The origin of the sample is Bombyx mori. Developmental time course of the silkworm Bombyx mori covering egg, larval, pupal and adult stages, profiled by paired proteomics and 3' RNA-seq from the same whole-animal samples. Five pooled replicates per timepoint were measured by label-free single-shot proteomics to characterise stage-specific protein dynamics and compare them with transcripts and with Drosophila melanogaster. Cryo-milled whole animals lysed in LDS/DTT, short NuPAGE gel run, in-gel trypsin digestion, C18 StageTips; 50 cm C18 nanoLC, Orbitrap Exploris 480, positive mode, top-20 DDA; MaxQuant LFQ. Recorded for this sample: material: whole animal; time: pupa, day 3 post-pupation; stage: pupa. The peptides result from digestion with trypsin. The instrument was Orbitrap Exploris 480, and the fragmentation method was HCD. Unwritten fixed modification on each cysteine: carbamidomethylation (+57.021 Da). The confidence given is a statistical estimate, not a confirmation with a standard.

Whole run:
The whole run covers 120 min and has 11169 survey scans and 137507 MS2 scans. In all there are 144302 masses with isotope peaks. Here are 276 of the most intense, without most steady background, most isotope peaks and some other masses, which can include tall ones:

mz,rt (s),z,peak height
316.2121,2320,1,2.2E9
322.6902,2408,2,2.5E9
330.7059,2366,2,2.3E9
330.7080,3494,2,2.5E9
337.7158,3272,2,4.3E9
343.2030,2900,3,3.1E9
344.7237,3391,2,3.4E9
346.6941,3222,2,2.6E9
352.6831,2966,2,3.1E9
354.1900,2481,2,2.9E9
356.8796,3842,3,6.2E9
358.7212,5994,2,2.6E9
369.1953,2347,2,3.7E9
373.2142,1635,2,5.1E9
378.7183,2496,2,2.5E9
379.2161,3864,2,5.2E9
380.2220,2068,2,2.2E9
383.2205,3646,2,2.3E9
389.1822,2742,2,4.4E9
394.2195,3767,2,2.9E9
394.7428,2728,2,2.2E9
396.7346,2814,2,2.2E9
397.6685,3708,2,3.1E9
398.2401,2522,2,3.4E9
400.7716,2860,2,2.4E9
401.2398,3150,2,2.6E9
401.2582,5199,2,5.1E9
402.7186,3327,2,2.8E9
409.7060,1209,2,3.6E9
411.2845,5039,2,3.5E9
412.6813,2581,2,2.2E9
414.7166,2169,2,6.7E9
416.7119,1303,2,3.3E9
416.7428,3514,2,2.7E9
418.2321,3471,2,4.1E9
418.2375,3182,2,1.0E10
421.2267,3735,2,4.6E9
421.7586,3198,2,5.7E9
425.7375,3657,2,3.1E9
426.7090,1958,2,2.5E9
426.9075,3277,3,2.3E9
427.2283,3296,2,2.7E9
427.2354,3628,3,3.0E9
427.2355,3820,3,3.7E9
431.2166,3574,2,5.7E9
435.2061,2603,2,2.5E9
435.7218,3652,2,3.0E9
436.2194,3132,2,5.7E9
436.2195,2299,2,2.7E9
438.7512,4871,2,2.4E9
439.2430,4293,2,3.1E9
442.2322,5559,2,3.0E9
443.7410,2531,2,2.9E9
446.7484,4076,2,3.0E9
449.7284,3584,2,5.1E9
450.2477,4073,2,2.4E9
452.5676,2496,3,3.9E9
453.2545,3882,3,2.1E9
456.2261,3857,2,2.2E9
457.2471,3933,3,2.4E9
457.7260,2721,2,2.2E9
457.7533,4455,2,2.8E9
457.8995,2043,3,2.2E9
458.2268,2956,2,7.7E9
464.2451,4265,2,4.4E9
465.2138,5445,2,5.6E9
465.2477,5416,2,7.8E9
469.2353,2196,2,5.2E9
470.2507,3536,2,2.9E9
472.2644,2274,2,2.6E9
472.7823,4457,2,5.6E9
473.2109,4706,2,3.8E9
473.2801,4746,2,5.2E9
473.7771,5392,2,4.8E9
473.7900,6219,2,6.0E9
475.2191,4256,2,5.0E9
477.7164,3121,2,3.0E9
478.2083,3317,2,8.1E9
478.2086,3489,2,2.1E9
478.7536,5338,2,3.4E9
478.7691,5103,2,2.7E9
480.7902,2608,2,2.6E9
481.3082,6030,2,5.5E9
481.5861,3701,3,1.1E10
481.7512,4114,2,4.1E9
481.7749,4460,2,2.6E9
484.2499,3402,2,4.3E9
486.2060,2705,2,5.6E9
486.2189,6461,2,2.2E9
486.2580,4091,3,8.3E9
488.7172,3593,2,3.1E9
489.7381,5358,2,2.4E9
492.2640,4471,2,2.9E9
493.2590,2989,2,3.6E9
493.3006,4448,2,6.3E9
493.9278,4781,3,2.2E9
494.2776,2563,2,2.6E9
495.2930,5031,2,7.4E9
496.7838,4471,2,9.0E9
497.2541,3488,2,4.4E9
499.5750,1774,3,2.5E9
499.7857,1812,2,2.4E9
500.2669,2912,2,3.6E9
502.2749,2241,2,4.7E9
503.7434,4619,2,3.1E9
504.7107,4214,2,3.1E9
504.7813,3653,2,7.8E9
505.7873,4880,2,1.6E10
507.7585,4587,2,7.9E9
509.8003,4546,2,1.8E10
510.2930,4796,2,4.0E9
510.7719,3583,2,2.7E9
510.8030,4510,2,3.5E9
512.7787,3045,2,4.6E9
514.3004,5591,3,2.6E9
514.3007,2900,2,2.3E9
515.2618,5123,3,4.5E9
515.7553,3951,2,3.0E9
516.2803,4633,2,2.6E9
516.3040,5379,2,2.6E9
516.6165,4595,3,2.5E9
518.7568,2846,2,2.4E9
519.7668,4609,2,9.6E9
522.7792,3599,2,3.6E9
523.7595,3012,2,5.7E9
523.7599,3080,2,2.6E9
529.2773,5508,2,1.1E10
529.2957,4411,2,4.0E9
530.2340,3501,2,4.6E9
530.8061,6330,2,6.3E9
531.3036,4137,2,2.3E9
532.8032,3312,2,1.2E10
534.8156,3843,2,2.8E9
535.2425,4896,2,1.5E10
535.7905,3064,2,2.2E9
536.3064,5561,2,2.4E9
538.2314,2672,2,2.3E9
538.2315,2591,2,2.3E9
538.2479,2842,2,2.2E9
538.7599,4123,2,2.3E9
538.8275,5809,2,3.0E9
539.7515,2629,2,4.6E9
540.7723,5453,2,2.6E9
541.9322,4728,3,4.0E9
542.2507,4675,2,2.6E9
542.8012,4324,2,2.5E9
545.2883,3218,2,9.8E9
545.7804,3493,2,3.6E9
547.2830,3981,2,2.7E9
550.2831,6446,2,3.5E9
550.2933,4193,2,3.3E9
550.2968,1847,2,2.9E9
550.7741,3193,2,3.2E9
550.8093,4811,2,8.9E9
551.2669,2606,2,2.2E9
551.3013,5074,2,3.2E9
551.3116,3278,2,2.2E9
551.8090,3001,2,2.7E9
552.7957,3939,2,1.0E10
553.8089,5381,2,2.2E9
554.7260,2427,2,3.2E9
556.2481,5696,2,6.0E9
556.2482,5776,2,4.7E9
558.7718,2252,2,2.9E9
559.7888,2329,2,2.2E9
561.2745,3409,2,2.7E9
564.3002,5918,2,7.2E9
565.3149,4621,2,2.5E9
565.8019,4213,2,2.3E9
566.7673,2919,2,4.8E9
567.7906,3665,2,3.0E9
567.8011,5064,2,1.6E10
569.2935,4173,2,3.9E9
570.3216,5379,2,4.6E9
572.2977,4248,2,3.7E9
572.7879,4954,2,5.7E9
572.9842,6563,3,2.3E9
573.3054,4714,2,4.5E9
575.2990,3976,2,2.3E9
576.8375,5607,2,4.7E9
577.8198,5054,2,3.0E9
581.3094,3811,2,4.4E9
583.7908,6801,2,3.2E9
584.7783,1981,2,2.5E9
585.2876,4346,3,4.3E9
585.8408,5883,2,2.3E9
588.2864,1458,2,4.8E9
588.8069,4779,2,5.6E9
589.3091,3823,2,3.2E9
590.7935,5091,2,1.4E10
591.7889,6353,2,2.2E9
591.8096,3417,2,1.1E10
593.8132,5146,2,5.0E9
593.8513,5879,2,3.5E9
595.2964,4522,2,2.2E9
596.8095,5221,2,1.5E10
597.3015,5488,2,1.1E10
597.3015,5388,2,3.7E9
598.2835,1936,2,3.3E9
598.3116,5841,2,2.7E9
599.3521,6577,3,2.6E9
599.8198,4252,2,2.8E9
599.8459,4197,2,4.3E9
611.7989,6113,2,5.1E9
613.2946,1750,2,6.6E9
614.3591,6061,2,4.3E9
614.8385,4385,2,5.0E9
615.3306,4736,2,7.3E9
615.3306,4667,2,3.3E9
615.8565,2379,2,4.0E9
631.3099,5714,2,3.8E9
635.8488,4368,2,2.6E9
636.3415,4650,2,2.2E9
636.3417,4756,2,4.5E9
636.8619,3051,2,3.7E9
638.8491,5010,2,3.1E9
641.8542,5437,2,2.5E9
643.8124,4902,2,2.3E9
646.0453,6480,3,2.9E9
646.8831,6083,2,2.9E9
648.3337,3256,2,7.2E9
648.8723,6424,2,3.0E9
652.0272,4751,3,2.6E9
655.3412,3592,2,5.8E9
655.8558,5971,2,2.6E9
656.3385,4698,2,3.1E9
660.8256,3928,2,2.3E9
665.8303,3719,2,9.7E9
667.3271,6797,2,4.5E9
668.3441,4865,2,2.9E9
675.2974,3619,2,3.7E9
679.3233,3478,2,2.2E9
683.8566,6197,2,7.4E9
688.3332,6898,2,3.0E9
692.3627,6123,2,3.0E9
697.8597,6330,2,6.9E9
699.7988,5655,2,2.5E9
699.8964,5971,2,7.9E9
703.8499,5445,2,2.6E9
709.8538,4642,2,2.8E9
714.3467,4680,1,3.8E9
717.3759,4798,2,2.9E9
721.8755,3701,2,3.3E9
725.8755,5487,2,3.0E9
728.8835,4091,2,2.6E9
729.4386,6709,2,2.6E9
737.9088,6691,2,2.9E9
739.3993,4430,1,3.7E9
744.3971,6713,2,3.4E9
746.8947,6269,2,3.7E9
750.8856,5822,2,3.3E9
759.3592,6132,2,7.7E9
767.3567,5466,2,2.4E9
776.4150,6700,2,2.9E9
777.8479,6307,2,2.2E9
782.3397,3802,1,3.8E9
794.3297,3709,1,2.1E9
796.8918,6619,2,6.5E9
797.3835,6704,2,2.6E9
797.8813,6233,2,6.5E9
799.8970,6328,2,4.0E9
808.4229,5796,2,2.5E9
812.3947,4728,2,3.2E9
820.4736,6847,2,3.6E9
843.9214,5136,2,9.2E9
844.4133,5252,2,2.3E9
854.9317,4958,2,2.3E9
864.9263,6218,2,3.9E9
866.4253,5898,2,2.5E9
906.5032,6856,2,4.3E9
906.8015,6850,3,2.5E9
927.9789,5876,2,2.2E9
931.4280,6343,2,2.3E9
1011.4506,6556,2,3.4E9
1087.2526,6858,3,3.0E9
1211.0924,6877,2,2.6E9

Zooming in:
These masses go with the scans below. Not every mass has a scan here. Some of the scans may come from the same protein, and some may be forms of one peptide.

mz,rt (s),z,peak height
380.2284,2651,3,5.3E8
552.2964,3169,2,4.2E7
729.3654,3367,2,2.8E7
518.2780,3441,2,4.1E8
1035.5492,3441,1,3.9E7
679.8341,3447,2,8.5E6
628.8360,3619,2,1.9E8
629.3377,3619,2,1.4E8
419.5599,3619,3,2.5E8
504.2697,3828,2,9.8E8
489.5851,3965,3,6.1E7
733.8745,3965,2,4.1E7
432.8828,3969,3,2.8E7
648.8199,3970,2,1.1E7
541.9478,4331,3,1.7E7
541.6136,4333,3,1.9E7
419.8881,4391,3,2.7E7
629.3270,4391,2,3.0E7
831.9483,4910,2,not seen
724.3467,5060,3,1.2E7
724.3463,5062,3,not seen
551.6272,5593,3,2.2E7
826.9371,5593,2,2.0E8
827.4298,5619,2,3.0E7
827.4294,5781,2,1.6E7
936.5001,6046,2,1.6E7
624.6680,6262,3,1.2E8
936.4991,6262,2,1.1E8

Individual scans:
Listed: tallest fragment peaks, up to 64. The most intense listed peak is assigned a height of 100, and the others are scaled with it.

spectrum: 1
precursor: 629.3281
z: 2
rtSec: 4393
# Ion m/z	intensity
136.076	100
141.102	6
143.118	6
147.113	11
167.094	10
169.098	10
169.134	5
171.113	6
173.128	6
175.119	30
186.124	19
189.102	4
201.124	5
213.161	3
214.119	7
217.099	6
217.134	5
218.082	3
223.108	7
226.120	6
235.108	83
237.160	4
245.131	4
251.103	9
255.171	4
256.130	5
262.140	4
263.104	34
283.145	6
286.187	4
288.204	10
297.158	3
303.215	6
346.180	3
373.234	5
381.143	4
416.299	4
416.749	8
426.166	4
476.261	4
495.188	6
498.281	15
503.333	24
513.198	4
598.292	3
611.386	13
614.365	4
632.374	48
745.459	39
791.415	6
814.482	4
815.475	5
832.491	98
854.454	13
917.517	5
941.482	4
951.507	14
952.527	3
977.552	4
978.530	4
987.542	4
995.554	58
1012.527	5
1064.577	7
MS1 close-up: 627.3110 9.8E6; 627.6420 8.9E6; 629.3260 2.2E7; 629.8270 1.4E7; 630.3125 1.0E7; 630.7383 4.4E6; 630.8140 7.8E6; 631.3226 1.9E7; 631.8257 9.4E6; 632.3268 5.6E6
Likeliest peptide: N(deam)FYSIESIKR (fairly confident, 95%)
Ion assignments: imm. Y (136.076), internal SI-CO (173.128), y1 (175.119), internal SI (201.124), internal YS-CO (223.108), a2 (235.108), internal YS (251.103), b2 (263.104), y2-NH3 (286.187), y2 (303.215), y6++ (373.234), y3 (416.299), y7++ (416.749), b3 (426.166), b4-H2O (495.188), y8++ (498.281), y4 (503.333), b4 (513.198), y5-H2O (614.365), y5 (632.374), y6 (745.459), y7-H2O (814.482), y7 (832.491), y8-H2O (977.552), y8-NH3 (978.530), y8 (995.554)

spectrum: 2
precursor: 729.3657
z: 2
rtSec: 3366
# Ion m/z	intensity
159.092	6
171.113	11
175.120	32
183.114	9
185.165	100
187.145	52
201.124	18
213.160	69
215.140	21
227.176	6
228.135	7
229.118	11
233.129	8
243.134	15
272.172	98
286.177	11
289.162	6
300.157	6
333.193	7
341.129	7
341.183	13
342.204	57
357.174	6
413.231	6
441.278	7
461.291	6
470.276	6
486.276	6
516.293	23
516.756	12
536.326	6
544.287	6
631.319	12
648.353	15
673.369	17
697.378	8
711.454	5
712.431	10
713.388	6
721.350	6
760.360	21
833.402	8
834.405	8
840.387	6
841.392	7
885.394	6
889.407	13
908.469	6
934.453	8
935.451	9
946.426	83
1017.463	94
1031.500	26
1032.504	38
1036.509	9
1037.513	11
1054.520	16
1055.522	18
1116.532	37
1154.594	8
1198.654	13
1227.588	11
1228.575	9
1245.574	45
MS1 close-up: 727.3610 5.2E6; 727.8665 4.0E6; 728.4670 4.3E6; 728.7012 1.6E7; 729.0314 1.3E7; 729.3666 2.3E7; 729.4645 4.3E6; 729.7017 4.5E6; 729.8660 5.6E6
Likeliest peptide: VIEVAGEEDNLNR (confident, 99%)
Ion assignments: internal VA (171.113), y1 (175.120), a2 (185.165), internal EV-CO (201.124), b2 (213.160), internal NL (228.135), internal EV (229.118), internal IE (243.134), y2 (289.162), internal EVA (300.157), b3 (342.204), y4 (516.293), y5 (631.319), y6 (760.360), y7 (889.407), y8 (946.426), y9 (1017.463), y10 (1116.532), y11 (1245.574)
Likely co-fragmented peptide: TIAIHSQSSEVPTCPDKWK (3+, m/z 728.70): b2 (215.140), b3 (286.177), y2 (333.193), y3 (461.291), y5 (673.369), y6 (833.402), y7 (934.453), y8 (1031.500), b10 (1054.520)

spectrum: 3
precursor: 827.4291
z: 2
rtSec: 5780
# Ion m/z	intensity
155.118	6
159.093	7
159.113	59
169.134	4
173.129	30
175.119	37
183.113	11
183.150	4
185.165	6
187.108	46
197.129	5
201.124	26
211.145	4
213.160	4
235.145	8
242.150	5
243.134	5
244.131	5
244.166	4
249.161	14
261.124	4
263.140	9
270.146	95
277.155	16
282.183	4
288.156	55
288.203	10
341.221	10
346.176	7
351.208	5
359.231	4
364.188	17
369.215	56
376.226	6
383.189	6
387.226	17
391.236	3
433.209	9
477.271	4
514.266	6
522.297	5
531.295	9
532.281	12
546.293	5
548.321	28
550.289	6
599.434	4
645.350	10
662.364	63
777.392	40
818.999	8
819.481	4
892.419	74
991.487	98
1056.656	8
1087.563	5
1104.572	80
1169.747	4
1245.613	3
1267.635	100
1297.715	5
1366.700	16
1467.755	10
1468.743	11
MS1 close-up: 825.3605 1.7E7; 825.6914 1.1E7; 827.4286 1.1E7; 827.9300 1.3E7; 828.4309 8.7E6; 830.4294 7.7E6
Likeliest peptide: SVTVYLVN(deam)DNPYIR (confident, 99%)
Ion assignments: a2 (159.113), internal VT-CO (173.129), y1 (175.119), internal VT-H2O (183.113), internal LV-CO (185.165), b2 (187.108), internal VT (201.124), internal LV (213.160), internal VY-CO (235.145), internal YL-CO (249.161), internal PY (261.124), internal VY (263.140), b3-H2O (270.146), internal YL (277.155), b3 (288.156), y2 (288.203), internal TVY-H2O (346.176), a4 (359.231), internal TVY (364.188), b4-H2O (369.215), internal VYL (376.226), b4 (387.226), internal TVYL (477.271), a5 (522.297), y4-NH3 (531.295), b5-H2O (532.281), y4 (548.321), b5 (550.289), y5 (662.364), y6 (777.392), y7 (892.419), y8 (991.487), y9 (1104.572), y10 (1267.635), y11 (1366.700), y12 (1467.755)

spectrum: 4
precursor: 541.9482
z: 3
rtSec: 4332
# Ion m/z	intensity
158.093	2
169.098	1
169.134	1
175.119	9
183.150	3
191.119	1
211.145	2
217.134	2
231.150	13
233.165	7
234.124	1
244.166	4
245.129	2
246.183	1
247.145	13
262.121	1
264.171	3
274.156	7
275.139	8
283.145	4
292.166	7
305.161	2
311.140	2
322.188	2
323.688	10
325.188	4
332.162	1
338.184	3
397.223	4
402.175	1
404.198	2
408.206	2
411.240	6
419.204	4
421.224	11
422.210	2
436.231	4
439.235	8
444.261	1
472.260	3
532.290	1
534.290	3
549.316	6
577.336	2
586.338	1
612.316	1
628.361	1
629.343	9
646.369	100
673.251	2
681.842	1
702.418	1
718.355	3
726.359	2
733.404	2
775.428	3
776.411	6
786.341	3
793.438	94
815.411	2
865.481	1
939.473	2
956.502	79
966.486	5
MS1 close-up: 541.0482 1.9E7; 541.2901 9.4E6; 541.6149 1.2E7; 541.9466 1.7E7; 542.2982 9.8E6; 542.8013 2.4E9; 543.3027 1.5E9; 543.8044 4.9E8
Likeliest peptide: no confident match

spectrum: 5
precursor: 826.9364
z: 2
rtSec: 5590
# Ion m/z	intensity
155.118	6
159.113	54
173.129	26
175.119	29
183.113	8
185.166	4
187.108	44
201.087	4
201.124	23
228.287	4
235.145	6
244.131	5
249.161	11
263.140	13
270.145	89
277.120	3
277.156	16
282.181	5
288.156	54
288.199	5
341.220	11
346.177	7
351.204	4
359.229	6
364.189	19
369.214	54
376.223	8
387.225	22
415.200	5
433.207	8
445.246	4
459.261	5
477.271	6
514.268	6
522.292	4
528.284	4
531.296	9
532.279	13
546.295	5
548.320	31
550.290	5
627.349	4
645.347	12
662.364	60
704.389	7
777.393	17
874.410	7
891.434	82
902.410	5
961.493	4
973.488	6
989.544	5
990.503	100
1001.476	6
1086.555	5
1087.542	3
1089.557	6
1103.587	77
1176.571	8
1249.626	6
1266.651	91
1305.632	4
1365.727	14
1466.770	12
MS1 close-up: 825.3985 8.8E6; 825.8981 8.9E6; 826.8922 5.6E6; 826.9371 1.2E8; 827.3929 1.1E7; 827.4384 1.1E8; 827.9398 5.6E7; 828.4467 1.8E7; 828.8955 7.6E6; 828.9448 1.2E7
Against scan 3, this peptide measures about 0.99 Da lighter. Shared peaks include scan 3's b2, b3, b4, b5, y1, y4, y5 and y6. Moved by the same mass: that scan's y7 to 891.434, y8 to 990.503, y9 to 1103.587, y10 to 1266.651, y11 to 1365.727.
Likeliest peptide: SVTVYLVNDNPYIR (confident, 99%)
Ion assignments: a2 (159.113), internal VT-CO (173.129), y1 (175.119), internal VT-H2O (183.113), b2 (187.108), internal VT (201.124), internal VY-CO (235.145), internal YL-CO (249.161), internal VY (263.140), b3-H2O (270.145), internal YL (277.156), b3 (288.156), internal TVY-H2O (346.177), a4 (359.229), internal TVY (364.189), b4-H2O (369.214), internal VYL (376.223), b4 (387.225), internal TVYL (477.271), a5 (522.292), y4-NH3 (531.296), b5-H2O (532.279), y4 (548.320), b5 (550.290), y5 (662.364), y6 (777.393), y7-NH3 (874.410), y7 (891.434), y8 (990.503), y9-NH3 (1086.555), b10-H2O (1087.542), y9 (1103.587), y10-NH3 (1249.626), y10 (1266.651), y11 (1365.727), y12 (1466.770)
Likely co-fragmented peptide: EAFESGAQEPWVFR (2+, m/z 826.89): b2 (201.087), y5 (704.389), y7 (961.493), y9 (1089.557), y11 (1305.632)

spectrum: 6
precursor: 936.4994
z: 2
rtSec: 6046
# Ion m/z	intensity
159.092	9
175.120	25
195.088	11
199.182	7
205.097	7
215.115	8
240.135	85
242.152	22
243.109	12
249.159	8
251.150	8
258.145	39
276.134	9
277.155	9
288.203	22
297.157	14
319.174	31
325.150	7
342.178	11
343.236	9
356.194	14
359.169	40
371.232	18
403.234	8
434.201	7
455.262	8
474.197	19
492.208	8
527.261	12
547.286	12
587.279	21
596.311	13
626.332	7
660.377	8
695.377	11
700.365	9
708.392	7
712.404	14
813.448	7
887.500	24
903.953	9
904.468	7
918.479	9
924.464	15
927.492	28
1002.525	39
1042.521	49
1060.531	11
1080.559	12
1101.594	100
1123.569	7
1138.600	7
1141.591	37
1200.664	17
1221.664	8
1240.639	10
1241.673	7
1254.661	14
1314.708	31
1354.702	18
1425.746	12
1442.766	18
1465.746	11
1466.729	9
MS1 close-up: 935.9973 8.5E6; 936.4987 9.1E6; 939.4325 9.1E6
Likeliest peptide: HGLETLSQLIVYDDIR (fairly confident, 90%)
Ion assignments: y1 (175.120), b2 (195.088), y2 (288.203), y3 (403.234), precursor-H2O++ (927.492), y10 (1221.664)

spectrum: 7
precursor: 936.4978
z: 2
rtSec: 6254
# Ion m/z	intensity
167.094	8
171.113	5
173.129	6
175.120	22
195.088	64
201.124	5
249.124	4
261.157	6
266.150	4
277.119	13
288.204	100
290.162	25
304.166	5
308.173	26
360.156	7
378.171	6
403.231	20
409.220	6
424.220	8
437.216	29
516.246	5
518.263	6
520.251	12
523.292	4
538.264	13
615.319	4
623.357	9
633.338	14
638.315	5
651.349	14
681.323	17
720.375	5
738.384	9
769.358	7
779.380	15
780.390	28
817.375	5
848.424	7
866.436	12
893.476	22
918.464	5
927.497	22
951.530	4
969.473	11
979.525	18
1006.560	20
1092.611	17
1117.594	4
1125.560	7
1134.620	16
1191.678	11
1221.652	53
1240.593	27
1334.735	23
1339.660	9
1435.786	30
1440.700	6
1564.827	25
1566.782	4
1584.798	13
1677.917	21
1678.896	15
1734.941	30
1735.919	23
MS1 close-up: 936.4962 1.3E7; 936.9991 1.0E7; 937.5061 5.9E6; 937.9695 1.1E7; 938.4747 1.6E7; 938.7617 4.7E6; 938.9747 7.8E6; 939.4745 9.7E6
Same precursor as scan 6, but 3 min later. Shared peaks include scan 6's b2, y1, y2, y3 and y10.
Likeliest peptide: HGLETLSQLIVYDDIR (confident, 99%)
Ion assignments: a2 (167.094), internal GL (171.113), internal LS-CO (173.129), y1 (175.120), b2 (195.088), internal LS (201.124), y2 (288.204), b3-H2O (290.162), b3 (308.173), y3 (403.231), a4 (409.220), b4 (437.216), y4 (518.263), b5-H2O (520.251), b5 (538.264), a6 (623.357), b6-H2O (633.338), b6 (651.349), y5 (681.323), b7-H2O (720.375), b7 (738.384), y6 (780.390), b8-H2O (848.424), b8 (866.436), y7 (893.476), precursor-H2O++ (927.497), a9 (951.530), b9 (979.525), y8 (1006.560), b10 (1092.611), y9-NH3 (1117.594), y9 (1134.620), b11 (1191.678), y10 (1221.652), y11 (1334.735), y12 (1435.786), y13 (1564.827), b14-H2O (1566.782), b14 (1584.798), y14 (1677.917), y15 (1734.941)

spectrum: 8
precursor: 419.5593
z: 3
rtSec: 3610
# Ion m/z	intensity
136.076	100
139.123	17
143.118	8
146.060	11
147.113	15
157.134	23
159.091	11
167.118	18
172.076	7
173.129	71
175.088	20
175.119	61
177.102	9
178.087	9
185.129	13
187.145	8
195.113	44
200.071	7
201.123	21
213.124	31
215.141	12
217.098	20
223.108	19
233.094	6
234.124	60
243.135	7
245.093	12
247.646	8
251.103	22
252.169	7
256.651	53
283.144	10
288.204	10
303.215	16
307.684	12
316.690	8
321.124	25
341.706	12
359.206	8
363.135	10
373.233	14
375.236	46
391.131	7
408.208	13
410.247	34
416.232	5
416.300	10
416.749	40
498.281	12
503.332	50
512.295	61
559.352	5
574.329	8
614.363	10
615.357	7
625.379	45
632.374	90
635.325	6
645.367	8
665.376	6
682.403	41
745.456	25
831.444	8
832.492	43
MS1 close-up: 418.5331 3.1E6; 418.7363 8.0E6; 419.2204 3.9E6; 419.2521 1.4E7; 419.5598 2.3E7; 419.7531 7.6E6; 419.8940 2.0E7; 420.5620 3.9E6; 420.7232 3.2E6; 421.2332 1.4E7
Compared with scan 1, this peptide measures about 0.99 Da lighter. Shared peaks include scan 1's y3, y4, y5, y6, y6++, y7, y7++ and y8++.
Likeliest peptide: NFYSIESIKR (confident, 99%)
Ion assignments: imm. Y (136.076), internal SI-CO (173.129), y1 (175.119), internal SI (201.123), internal IE-CO (215.141), internal YS-CO (223.108), internal YS-H2O (233.094), a2 (234.124), internal IE (243.135), b2-NH3 (245.093), internal YS (251.103), y4++ (252.169), y2 (303.215), y5-H2O++ (307.684), y5++ (316.690), y6++ (373.233), y3 (416.300), y7++ (416.749), y8++ (498.281), y4 (503.332), y5-H2O (614.363), y5 (632.374), y6 (745.456), y7 (832.492)

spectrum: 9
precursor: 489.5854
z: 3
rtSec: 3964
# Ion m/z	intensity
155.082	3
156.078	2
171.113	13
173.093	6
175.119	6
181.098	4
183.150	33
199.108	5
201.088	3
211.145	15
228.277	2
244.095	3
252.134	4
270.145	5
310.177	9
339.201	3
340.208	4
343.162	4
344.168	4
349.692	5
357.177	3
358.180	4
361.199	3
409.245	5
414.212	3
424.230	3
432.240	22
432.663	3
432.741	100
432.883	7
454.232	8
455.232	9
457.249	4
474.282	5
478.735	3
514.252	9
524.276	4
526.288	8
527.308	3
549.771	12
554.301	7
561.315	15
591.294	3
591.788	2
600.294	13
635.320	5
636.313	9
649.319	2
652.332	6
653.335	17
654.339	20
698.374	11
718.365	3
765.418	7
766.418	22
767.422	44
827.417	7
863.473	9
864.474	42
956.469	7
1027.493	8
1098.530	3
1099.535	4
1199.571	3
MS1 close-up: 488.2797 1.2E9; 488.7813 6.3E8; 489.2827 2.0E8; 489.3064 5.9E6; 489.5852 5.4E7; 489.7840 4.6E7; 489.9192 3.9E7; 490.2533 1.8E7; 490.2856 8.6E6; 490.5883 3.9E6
Likeliest peptide: GIPTAAEEHSLWR (confident, 99%)
Ion assignments: b2 (171.113), y1 (175.119), internal PTA-H2O (252.134), internal PTA (270.145), y2-NH3 (344.168), y5++ (349.692), y2 (361.199), y6++ (414.212), y11+++ (432.883), y3 (474.282), y7++ (478.735), y8++ (514.252), y9++ (549.771), y4 (561.315), y10-H2O++ (591.294), y10++ (600.294), y5 (698.374), y6 (827.417), y8 (1027.493), y9 (1098.530), y9 isotope (1099.535), y10 (1199.571)

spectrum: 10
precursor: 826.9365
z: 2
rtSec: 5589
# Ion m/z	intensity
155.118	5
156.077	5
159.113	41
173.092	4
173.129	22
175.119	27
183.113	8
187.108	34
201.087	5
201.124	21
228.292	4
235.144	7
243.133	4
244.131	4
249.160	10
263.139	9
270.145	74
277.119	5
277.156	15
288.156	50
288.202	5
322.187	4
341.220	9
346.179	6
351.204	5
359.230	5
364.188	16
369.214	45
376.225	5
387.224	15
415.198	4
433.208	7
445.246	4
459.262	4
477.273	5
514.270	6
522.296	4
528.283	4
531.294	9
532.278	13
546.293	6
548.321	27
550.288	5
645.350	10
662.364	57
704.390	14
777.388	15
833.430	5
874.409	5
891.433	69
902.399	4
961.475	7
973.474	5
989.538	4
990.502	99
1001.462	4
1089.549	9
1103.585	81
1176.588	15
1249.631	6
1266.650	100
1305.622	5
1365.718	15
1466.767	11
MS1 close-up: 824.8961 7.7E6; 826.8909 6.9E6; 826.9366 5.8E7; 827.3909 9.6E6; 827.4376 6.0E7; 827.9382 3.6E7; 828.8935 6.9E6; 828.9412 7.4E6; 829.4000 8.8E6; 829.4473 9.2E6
Same precursor as scan 5 and at about the same time. Shared peaks include scan 5's y5, y6, y7, y8, y9, y10, y11 and y12.
Likeliest peptide: SVTVYLVNDNPYIR (confident, 99%)
Ion assignments: a2 (159.113), internal VT-CO (173.129), y1 (175.119), internal VT-H2O (183.113), b2 (187.108), internal VT (201.124), internal VY-CO (235.144), internal YL-CO (249.160), internal VY (263.139), b3-H2O (270.145), internal YL (277.156), b3 (288.156), y2 (288.202), internal TVY-H2O (346.179), a4 (359.230), internal TVY (364.188), b4-H2O (369.214), internal VYL (376.225), b4 (387.224), internal TVYL (477.273), a5 (522.296), y4-NH3 (531.294), b5-H2O (532.278), y4 (548.321), b5 (550.288), y5 (662.364), y6 (777.388), y7-NH3 (874.409), y7 (891.433), y8-NH3 (973.474), y8 (990.502), y9 (1103.585), y10-NH3 (1249.631), y10 (1266.650), y11 (1365.718), y12 (1466.767)
Likely co-fragmented peptide: EAFESGAQEPWVFR (2+, m/z 826.89): b2 (201.087), y2 (322.187), y5 (704.390), y6 (833.430), y9 (1089.549), y10 (1176.588), y11 (1305.622)

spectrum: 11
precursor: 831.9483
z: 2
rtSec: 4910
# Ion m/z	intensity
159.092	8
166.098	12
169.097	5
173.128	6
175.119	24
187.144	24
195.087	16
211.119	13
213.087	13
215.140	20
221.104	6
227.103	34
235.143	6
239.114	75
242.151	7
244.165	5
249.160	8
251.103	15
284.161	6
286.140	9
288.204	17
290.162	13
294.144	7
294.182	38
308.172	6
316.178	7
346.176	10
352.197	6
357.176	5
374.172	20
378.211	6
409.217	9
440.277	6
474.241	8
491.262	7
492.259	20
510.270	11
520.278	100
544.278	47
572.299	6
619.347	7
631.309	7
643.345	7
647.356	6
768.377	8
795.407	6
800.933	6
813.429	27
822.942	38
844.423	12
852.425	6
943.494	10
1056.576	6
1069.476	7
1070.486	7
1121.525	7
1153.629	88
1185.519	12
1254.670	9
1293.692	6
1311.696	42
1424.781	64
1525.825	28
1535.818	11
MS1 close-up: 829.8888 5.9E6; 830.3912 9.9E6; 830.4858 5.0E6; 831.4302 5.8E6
Likeliest peptide: HTLGTPIVYTYELR (confident, 99%)
Ion assignments: y1 (175.119), internal TL-CO (187.144), a2 (211.119), internal TL (215.140), b2-H2O (221.104), b2 (239.114), y2 (288.204), b3 (352.197), b4 (409.217), b5-H2O (492.259), b5 (510.270), y8-NH3++ (520.278), precursor-H2O++ (822.942), y6 (844.423), y7 (943.494), y8 (1056.576), y9 (1153.629), y10 (1254.670), y11-H2O (1293.692), y11 (1311.696), y12 (1424.781), y13 (1525.825)

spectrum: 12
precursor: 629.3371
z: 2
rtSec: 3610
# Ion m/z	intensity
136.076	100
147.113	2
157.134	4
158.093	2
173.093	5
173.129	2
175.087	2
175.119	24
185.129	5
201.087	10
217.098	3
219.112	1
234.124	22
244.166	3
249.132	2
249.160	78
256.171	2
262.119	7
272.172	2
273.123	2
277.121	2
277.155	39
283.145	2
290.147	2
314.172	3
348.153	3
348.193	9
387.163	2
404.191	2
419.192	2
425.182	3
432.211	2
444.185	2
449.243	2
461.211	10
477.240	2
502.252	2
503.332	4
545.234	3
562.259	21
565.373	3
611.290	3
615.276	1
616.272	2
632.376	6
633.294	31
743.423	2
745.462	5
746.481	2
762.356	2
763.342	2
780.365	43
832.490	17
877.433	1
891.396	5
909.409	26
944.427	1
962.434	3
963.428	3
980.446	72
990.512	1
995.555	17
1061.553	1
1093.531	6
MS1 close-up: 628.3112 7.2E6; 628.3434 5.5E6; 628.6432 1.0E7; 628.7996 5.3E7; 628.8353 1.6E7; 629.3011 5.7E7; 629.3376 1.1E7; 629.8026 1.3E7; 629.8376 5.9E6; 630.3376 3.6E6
Likeliest peptide: NFYSIESIKR isolated at M+1 (confident, 99%)
Ion assignments: imm. Y (136.076), y1-NH3 (158.093), y1 (175.119), a2 (234.124), b2 (262.119), b3 (425.182), y4 (503.332), y5 (632.376), y6 (745.462), y7 (832.490), y8 (995.555)

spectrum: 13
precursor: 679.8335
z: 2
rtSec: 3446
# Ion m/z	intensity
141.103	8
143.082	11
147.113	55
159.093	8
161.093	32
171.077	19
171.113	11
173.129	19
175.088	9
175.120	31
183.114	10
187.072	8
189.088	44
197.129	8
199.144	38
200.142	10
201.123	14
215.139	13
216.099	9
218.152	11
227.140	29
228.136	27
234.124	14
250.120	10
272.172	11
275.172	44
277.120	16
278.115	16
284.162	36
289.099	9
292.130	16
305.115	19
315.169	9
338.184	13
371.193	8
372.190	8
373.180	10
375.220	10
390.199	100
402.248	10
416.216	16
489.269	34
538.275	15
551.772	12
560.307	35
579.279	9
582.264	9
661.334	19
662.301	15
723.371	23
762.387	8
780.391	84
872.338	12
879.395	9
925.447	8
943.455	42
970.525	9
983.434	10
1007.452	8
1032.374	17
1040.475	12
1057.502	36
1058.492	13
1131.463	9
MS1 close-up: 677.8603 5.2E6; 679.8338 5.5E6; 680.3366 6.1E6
Likeliest peptide: TSLNYGYAVN(deam)GAK (confident, 99%)
Ion assignments: y1 (147.113), a2 (161.093), b2-H2O (171.077), internal AV (171.113), b2 (189.088), y2-H2O (200.142), y2-NH3 (201.123), y2 (218.152), internal LN (228.136), internal NY-CO (250.120), y3 (275.172), internal NY (278.115), b3-H2O (284.162), internal GYA (292.130), internal SLN (315.169), y4-H2O (372.190), y4 (390.199), b4 (416.216), y5 (489.269), y6 (560.307), b5 (579.279), y7 (723.371), y8 (780.391), y9 (943.455), y10-NH3 (1040.475), y10 (1057.502)

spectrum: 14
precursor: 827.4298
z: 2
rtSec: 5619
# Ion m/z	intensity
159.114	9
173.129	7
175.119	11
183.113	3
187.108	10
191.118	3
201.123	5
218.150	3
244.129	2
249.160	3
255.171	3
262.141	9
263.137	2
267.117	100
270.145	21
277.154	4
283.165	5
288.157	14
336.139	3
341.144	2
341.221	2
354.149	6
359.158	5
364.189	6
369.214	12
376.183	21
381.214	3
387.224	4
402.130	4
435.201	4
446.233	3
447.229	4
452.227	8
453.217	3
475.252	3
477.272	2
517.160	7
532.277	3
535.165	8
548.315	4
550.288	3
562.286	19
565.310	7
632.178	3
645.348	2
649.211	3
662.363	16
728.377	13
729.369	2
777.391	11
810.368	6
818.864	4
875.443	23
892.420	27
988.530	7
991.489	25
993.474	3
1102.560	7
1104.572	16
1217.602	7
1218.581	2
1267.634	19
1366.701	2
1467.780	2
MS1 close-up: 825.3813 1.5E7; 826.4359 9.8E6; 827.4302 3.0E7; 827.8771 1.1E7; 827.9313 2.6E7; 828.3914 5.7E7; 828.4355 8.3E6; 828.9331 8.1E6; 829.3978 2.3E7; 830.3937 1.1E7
Same precursor as scan 3, but 3 min earlier. The peaks in common include scan 3's y4, y5, y6, y7, y8, y9, y10 and y11.
Likeliest peptide: SVTVYLVN(deam)DNPYIR (confident, 99%)
Ion assignments: a2 (159.114), y1 (175.119), b2 (187.108), b3-H2O (270.145), b3 (288.157), internal TVY (364.189), b4-H2O (369.214), b4 (387.224), internal TVYL (477.272), b5-H2O (532.277), y4 (548.315), b5 (550.288), y5 (662.363), y6 (777.391), y7 (892.420), y8 (991.489), y9 (1104.572), y10 (1267.634), y11 (1366.701)

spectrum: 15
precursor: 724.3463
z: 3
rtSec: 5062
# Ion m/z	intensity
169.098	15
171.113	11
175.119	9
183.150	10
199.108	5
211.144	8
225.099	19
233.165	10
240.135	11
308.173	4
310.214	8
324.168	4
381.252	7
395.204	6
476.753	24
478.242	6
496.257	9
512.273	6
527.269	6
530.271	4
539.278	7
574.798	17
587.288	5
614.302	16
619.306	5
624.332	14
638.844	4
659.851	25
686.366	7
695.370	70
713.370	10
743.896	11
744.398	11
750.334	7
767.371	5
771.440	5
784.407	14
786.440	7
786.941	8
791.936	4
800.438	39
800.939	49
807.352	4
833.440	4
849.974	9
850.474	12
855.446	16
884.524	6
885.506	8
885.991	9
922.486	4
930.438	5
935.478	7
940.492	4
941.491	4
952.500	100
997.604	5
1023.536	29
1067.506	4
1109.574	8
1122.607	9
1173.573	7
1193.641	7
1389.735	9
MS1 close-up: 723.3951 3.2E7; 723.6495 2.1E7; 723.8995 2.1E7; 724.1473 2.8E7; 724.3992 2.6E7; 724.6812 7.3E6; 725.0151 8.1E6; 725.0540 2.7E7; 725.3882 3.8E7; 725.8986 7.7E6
Likeliest peptide: IFPTVNPDGYHYSINYDR (fairly confident, 90%)
Ion assignments: y1 (175.119), a2 (233.165), y12++ (750.334), y6 (767.371), y13++ (807.352), y7 (930.438), b9 (941.491), y8 (1067.506)

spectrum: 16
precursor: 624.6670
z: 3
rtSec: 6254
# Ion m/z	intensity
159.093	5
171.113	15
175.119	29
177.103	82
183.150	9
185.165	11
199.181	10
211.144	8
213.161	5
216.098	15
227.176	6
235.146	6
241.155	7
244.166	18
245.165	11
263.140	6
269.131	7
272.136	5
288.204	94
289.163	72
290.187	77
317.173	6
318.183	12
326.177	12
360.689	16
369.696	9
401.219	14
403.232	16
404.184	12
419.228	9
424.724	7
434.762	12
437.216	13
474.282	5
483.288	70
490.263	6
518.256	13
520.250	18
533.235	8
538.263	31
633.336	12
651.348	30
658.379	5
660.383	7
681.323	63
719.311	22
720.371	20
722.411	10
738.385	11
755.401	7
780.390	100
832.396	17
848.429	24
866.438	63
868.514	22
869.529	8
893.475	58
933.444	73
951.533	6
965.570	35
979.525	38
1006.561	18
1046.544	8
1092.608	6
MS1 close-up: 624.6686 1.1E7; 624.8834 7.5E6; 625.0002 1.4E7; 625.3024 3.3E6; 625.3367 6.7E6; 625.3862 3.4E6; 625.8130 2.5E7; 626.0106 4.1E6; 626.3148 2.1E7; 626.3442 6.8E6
Same neutral mass as scan 7, in a different charge state and at about the same time. Shared peaks include that scan's y1, y2, y3, y4, y5, y6, y7 and y8.
Likeliest peptide: HGLETLSQLIVYDDIR (confident, 99%)
Ion assignments: internal GL (171.113), y1 (175.119), internal IV-CO (185.165), internal LI-CO (199.181), internal IV (213.161), internal SQ (216.098), internal LI (227.176), internal VY-CO (235.146), internal VY (263.140), y2 (288.204), b6-H2O++ (317.173), b6++ (326.177), b7-H2O++ (360.689), b7++ (369.696), y3 (403.232), b4 (437.216), b9++ (490.263), y4 (518.256), b5-H2O (520.250), b5 (538.263), b6-H2O (633.336), b6 (651.348), y5 (681.323), b7-H2O (720.371), b7 (738.385), y6 (780.390), b8-H2O (848.429), b8 (866.438), y7 (893.475), a9 (951.533), b9 (979.525), y8 (1006.561), b10 (1092.608)

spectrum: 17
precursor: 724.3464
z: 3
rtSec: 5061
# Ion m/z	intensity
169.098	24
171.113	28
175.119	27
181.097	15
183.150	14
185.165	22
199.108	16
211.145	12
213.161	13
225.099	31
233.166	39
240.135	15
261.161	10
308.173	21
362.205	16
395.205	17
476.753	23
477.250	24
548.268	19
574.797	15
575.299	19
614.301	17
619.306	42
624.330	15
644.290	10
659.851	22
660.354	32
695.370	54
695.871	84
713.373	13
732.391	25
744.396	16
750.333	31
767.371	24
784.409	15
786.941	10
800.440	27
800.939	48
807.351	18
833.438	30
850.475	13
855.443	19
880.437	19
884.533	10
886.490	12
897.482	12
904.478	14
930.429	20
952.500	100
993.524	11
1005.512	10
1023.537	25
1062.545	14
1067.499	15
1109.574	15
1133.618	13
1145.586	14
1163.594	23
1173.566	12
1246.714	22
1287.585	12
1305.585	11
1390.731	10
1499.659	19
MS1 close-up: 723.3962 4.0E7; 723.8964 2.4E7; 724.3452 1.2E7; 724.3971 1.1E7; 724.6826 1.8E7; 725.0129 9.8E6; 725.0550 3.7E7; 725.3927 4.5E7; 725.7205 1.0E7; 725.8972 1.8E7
Same precursor as scan 15 and at about the same time. Shared peaks include that scan's y1, y6, y7, y8, y12++ and y13++.
Likeliest peptide: IFPTVNPDGYHYSINYDR (fairly confident, 90%)
Ion assignments: y1 (175.119), a2 (233.166), b2 (261.161), y10++ (644.290), y12++ (750.333), y6 (767.371), y13++ (807.351), y7 (930.429), y8 (1067.499), y10 (1287.585), y12 (1499.659)
Likely co-fragmented peptide: VLNQNLNTITGTATLAADGSAK (3+, m/z 725.06): b2 (213.161), y4 (362.205), y6 (548.268), y7 (619.306), y8 (732.391), y9 (833.438), b8 (897.482), y10 (904.478), y12 (1062.545), y13 (1163.594)

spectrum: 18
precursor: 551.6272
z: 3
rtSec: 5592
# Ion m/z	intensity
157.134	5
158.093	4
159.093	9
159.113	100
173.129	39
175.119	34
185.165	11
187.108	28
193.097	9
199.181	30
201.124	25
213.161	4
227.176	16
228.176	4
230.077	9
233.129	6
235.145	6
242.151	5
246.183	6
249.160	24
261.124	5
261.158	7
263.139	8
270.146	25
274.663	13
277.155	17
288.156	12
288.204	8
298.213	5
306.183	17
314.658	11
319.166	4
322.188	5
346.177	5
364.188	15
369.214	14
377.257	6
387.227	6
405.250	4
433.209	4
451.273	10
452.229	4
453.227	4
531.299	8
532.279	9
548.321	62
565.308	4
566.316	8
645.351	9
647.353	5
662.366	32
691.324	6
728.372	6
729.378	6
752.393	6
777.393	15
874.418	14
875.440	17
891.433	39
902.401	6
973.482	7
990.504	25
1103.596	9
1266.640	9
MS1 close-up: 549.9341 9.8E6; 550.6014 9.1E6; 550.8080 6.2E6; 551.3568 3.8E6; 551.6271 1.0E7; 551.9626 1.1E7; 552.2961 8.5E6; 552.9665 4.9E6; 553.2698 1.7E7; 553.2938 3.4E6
The same neutral mass as scan 10, at another charge and at about the same time. The peaks in common include that scan's y2, y4, y5, y6, y7, y8, y9 and y10.
Likeliest peptide: SVTVYLVNDNPYIR (confident, 99%)
Ion assignments: y1-NH3 (158.093), a2 (159.113), internal VT-CO (173.129), y1 (175.119), internal LV-CO (185.165), b2 (187.108), internal VT (201.124), internal LV (213.161), internal ND (230.077), internal PY-CO (233.129), internal VY-CO (235.145), internal YL-CO (249.160), internal PY (261.124), internal VY (263.139), b3-H2O (270.146), y4++ (274.663), internal YL (277.155), b3 (288.156), y2 (288.204), internal TVY-H2O (346.177), internal TVY (364.188), b4-H2O (369.214), b4 (387.227), y3 (451.273), y4-NH3 (531.299), b5-H2O (532.279), y4 (548.321), y5 (662.366), y6 (777.393), y7-NH3 (874.418), y7 (891.433), y8 (990.504), y9 (1103.596), y10 (1266.640)

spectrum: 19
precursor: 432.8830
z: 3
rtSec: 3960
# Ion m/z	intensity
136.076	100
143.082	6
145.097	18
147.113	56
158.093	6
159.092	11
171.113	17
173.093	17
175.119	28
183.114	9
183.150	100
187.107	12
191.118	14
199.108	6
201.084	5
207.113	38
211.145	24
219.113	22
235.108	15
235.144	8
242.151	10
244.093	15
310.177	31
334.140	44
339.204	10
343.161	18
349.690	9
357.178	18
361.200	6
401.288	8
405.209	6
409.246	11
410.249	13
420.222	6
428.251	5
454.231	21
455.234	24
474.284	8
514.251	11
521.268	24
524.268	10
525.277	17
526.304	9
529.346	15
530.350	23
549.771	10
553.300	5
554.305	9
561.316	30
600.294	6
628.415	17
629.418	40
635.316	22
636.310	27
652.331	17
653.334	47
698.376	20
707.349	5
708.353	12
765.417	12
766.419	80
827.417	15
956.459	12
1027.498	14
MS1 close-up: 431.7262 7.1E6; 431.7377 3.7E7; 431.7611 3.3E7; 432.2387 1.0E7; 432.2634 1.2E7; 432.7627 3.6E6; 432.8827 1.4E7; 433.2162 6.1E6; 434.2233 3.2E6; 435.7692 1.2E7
Compared with scan 9, this peptide measures about 170.11 Da lighter. Recurring here: that scan's y4, y5, y5++, y6, y8, y8++, y9++ and y10++.
Likeliest peptide: PTAAEEHSLWR (confident, 99%)
Ion assignments: y1-NH3 (158.093), imm. W (159.092), a2 (171.113), y1 (175.119), b2 (199.108), a3 (242.151), y5++ (349.690), y2 (361.200), y6-H2O++ (405.209), y3 (474.284), y8++ (514.251), y9++ (549.771), y4 (561.316), y10++ (600.294), y5 (698.376), y6 (827.417), y7 (956.459), y8 (1027.498)

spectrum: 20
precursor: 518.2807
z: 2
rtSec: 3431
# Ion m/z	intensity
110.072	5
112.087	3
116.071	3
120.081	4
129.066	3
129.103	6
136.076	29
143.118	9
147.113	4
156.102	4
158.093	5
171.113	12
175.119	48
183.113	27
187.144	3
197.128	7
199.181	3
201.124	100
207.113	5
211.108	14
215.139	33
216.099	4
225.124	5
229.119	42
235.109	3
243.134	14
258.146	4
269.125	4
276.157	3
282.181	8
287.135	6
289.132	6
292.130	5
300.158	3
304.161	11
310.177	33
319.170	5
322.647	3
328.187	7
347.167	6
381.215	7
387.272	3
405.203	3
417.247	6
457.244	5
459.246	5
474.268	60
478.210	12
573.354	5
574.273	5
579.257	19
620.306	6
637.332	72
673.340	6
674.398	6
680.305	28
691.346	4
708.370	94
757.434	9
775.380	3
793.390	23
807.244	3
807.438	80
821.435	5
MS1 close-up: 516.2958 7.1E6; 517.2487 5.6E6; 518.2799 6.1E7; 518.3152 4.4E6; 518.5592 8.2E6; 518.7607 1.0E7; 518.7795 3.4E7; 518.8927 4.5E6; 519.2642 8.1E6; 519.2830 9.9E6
Likeliest peptide: EVVAYGLER (fairly confident, 90%)
Ion assignments: imm. R-NH3 (112.087), imm. Y (136.076), internal VA-CO (143.118), y1-NH3 (158.093), internal VA (171.113), y1 (175.119), a2 (201.124), internal AY-CO (207.113), b2-H2O (211.108), internal LE-CO (215.139), internal LE-H2O (225.124), b2 (229.119), internal AY (235.109), internal LE (243.134), y2-NH3 (287.135), internal AYG (292.130), internal GLE (300.158), y2 (304.161), b3-H2O (310.177), y5++ (319.170), b3 (328.187), b4-H2O (381.215), y3 (417.247), y4-NH3 (457.244), y4 (474.268), y5-NH3 (620.306), y5 (637.332), y6-NH3 (691.346), y6 (708.370), y7 (807.438)
Likely co-fragmented peptide: SQM(ox)TWIVR (2+, m/z 518.77): b2 (216.099), y3 (387.272), y4 (573.354), y5 (674.398), y6 (821.435)

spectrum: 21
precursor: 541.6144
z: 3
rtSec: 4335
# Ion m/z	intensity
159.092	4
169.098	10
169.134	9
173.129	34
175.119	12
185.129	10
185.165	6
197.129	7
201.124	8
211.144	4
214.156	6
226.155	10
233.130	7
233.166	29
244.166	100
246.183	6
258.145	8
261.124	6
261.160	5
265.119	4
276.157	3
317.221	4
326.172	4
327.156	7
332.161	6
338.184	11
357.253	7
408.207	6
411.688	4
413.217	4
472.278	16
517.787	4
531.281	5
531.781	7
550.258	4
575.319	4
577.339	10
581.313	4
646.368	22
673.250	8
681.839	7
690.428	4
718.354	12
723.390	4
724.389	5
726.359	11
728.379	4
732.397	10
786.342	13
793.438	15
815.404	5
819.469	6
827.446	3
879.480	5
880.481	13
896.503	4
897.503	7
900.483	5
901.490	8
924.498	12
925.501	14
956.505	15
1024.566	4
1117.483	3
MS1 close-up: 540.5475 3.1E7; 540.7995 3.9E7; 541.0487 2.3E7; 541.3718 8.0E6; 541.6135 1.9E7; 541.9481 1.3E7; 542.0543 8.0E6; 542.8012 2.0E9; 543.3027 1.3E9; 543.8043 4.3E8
Likeliest peptide: FIYENHEIPYAVK (confident, 99%)
Ion assignments: a2 (233.166), y2 (246.183), b2 (261.160), y3 (317.221), y5 (577.339), y11++ (681.839), y6 (690.428), b6-H2O (786.342), y7 (819.469), y8 (956.505)

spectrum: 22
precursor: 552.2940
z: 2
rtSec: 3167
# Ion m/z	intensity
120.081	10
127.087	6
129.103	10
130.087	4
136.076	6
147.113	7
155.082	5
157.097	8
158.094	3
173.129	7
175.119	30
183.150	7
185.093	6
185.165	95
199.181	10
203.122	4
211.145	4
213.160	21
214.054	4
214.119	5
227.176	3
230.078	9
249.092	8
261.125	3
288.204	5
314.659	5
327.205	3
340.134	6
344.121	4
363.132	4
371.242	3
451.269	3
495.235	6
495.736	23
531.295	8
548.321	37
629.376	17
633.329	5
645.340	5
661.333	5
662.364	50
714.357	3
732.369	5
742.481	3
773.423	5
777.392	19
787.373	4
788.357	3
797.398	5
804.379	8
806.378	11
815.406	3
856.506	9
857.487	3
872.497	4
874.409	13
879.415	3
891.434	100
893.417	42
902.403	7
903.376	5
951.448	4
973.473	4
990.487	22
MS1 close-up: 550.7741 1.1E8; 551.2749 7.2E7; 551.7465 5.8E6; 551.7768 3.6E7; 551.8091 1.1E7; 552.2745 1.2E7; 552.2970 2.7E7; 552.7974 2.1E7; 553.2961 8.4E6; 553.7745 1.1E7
Against scan 5, this peptide measures about 549.28 Da lighter. Recurring here: that scan's y1, y4, y5, y6 and y7.
Likeliest peptide: LVNDNPYIR (confident, 99%)
Ion assignments: imm. Y (136.076), y1-NH3 (158.094), y1 (175.119), a2 (185.165), b2 (213.160), internal VN (214.119), internal ND (230.078), internal PY (261.125), y2 (288.204), b3 (327.205), internal NDN (344.121), y3 (451.269), y4-NH3 (531.295), y4 (548.321), y5-NH3 (645.340), y5 (662.364), y6 (777.392), y7-NH3 (874.409), y7 (891.434), y8-NH3 (973.473)

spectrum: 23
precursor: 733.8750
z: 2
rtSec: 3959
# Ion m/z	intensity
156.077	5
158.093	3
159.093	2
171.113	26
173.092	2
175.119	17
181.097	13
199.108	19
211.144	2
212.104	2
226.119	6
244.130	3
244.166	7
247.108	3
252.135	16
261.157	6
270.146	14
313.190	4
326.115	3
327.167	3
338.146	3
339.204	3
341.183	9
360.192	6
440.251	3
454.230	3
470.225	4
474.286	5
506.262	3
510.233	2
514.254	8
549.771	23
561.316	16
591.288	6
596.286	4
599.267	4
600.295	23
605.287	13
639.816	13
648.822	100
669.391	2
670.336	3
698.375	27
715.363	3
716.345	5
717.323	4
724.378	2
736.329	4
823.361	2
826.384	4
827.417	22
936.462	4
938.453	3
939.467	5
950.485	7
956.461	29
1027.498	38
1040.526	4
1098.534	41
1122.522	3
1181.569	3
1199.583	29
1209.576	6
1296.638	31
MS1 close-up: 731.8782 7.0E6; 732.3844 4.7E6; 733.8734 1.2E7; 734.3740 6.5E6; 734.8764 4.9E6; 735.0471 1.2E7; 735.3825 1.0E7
Same neutral mass as scan 9, in a different charge state and at about the same time. Recurring here: that scan's y5, y6, y8, y8++, y9, y9++, y10 and y10++.
Likeliest peptide: GIPTAAEEHSLWR (confident, 99%)
Ion assignments: y1-NH3 (158.093), imm. W (159.093), b2 (171.113), internal TA (173.092), y1 (175.119), internal PT-H2O (181.097), internal PT (199.108), internal IP (211.144), internal TAA-H2O (226.119), internal TAA (244.130), internal PTA-H2O (252.135), internal PTA (270.146), internal PTAA (341.183), b5 (440.251), y7-NH3++ (470.225), y3 (474.286), y8++ (514.254), y9++ (549.771), y4 (561.316), y10-H2O++ (591.288), internal PTAAEE (599.267), y10++ (600.295), y11-H2O++ (639.816), y11++ (648.822), y5 (698.375), y6 (827.417), y7-H2O (938.453), y7 (956.461), y8 (1027.498), y9 (1098.534), y10-H2O (1181.569), y10 (1199.583), y11 (1296.638)

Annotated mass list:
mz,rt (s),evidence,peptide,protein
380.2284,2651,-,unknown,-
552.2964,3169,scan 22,LVNDNPYIR,a variant or close relative of Chitooligosaccharidolytic beta-N-acetylglucosaminidase (P49010)
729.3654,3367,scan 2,VIEVAGEEDNLNR,Peptidase M14 domain-containing protein (A0A8R2HRU1)
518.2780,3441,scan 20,EVVAYGLER,a variant or close relative of Chitooligosaccharidolytic beta-N-acetylglucosaminidase (P49010)
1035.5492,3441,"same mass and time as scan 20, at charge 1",EVVAYGLER,a variant or close relative of Chitooligosaccharidolytic beta-N-acetylglucosaminidase (P49010)
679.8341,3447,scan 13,TSLNYGYAVN(deam)GAK,Peptidase M14 domain-containing protein (A0A8R2HRU1)
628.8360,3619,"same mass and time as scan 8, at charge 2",NFYSIESIKR,a variant or close relative of Chitooligosaccharidolytic beta-N-acetylglucosaminidase (P49010)
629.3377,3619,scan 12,NFYSIESIKR isolated at M+1,a variant or close relative of Chitooligosaccharidolytic beta-N-acetylglucosaminidase (P49010)
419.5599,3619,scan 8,NFYSIESIKR,a variant or close relative of Chitooligosaccharidolytic beta-N-acetylglucosaminidase (P49010)
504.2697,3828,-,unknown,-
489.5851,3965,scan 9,GIPTAAEEHSLWR,Chitooligosaccharidolytic beta-N-acetylglucosaminidase (P49010)
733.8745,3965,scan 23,GIPTAAEEHSLWR,Chitooligosaccharidolytic beta-N-acetylglucosaminidase (P49010)
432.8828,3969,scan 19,PTAAEEHSLWR,Chitooligosaccharidolytic beta-N-acetylglucosaminidase (P49010)
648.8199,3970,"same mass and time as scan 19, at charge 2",PTAAEEHSLWR,Chitooligosaccharidolytic beta-N-acetylglucosaminidase (P49010)
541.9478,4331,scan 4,unknown,-
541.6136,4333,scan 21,FIYENHEIPYAVK,Peptidase M14 domain-containing protein (A0A8R2HRU1)
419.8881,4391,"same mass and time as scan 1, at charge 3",N(deam)FYSIESIKR,a variant or close relative of Chitooligosaccharidolytic beta-N-acetylglucosaminidase (P49010)
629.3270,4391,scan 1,N(deam)FYSIESIKR,a variant or close relative of Chitooligosaccharidolytic beta-N-acetylglucosaminidase (P49010)
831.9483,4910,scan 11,HTLGTPIVYTYELR,Peptidase M14 domain-containing protein (A0A8R2HRU1)
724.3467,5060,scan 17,IFPTVNPDGYHYSINYDR,Peptidase M14 domain-containing protein (A0A8R2HRU1)
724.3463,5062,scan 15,IFPTVNPDGYHYSINYDR,Peptidase M14 domain-containing protein (A0A8R2HRU1)
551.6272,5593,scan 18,SVTVYLVNDNPYIR,a variant or close relative of Chitooligosaccharidolytic beta-N-acetylglucosaminidase (P49010)
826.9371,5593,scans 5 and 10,SVTVYLVNDNPYIR,a variant or close relative of Chitooligosaccharidolytic beta-N-acetylglucosaminidase (P49010)
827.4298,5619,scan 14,SVTVYLVN(deam)DNPYIR,a variant or close relative of Chitooligosaccharidolytic beta-N-acetylglucosaminidase (P49010)
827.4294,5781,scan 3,SVTVYLVN(deam)DNPYIR,a variant or close relative of Chitooligosaccharidolytic beta-N-acetylglucosaminidase (P49010)
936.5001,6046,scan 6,HGLETLSQLIVYDDIR,a variant or close relative of Chitooligosaccharidolytic beta-N-acetylglucosaminidase (P49010)
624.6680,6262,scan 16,HGLETLSQLIVYDDIR,a variant or close relative of Chitooligosaccharidolytic beta-N-acetylglucosaminidase (P49010)
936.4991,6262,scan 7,HGLETLSQLIVYDDIR,a variant or close relative of Chitooligosaccharidolytic beta-N-acetylglucosaminidase (P49010)

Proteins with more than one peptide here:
- Scans 1, 3, 5, 6, 7, 8, 9, 10, 12, 14, 16, 18, 19, 20, 22 and 23: 7 peptides of Chitooligosaccharidolytic beta-N-acetylglucosaminidase (P49010) or of its close relatives.
- Scans 2, 11, 13, 15, 17 and 21: 5 peptides of Peptidase M14 domain-containing protein (778503, A0A8R2HRU1). These scans cover residues 29-41, 45-57, 208-225, 326-338 and 362-375 of its 410 residues.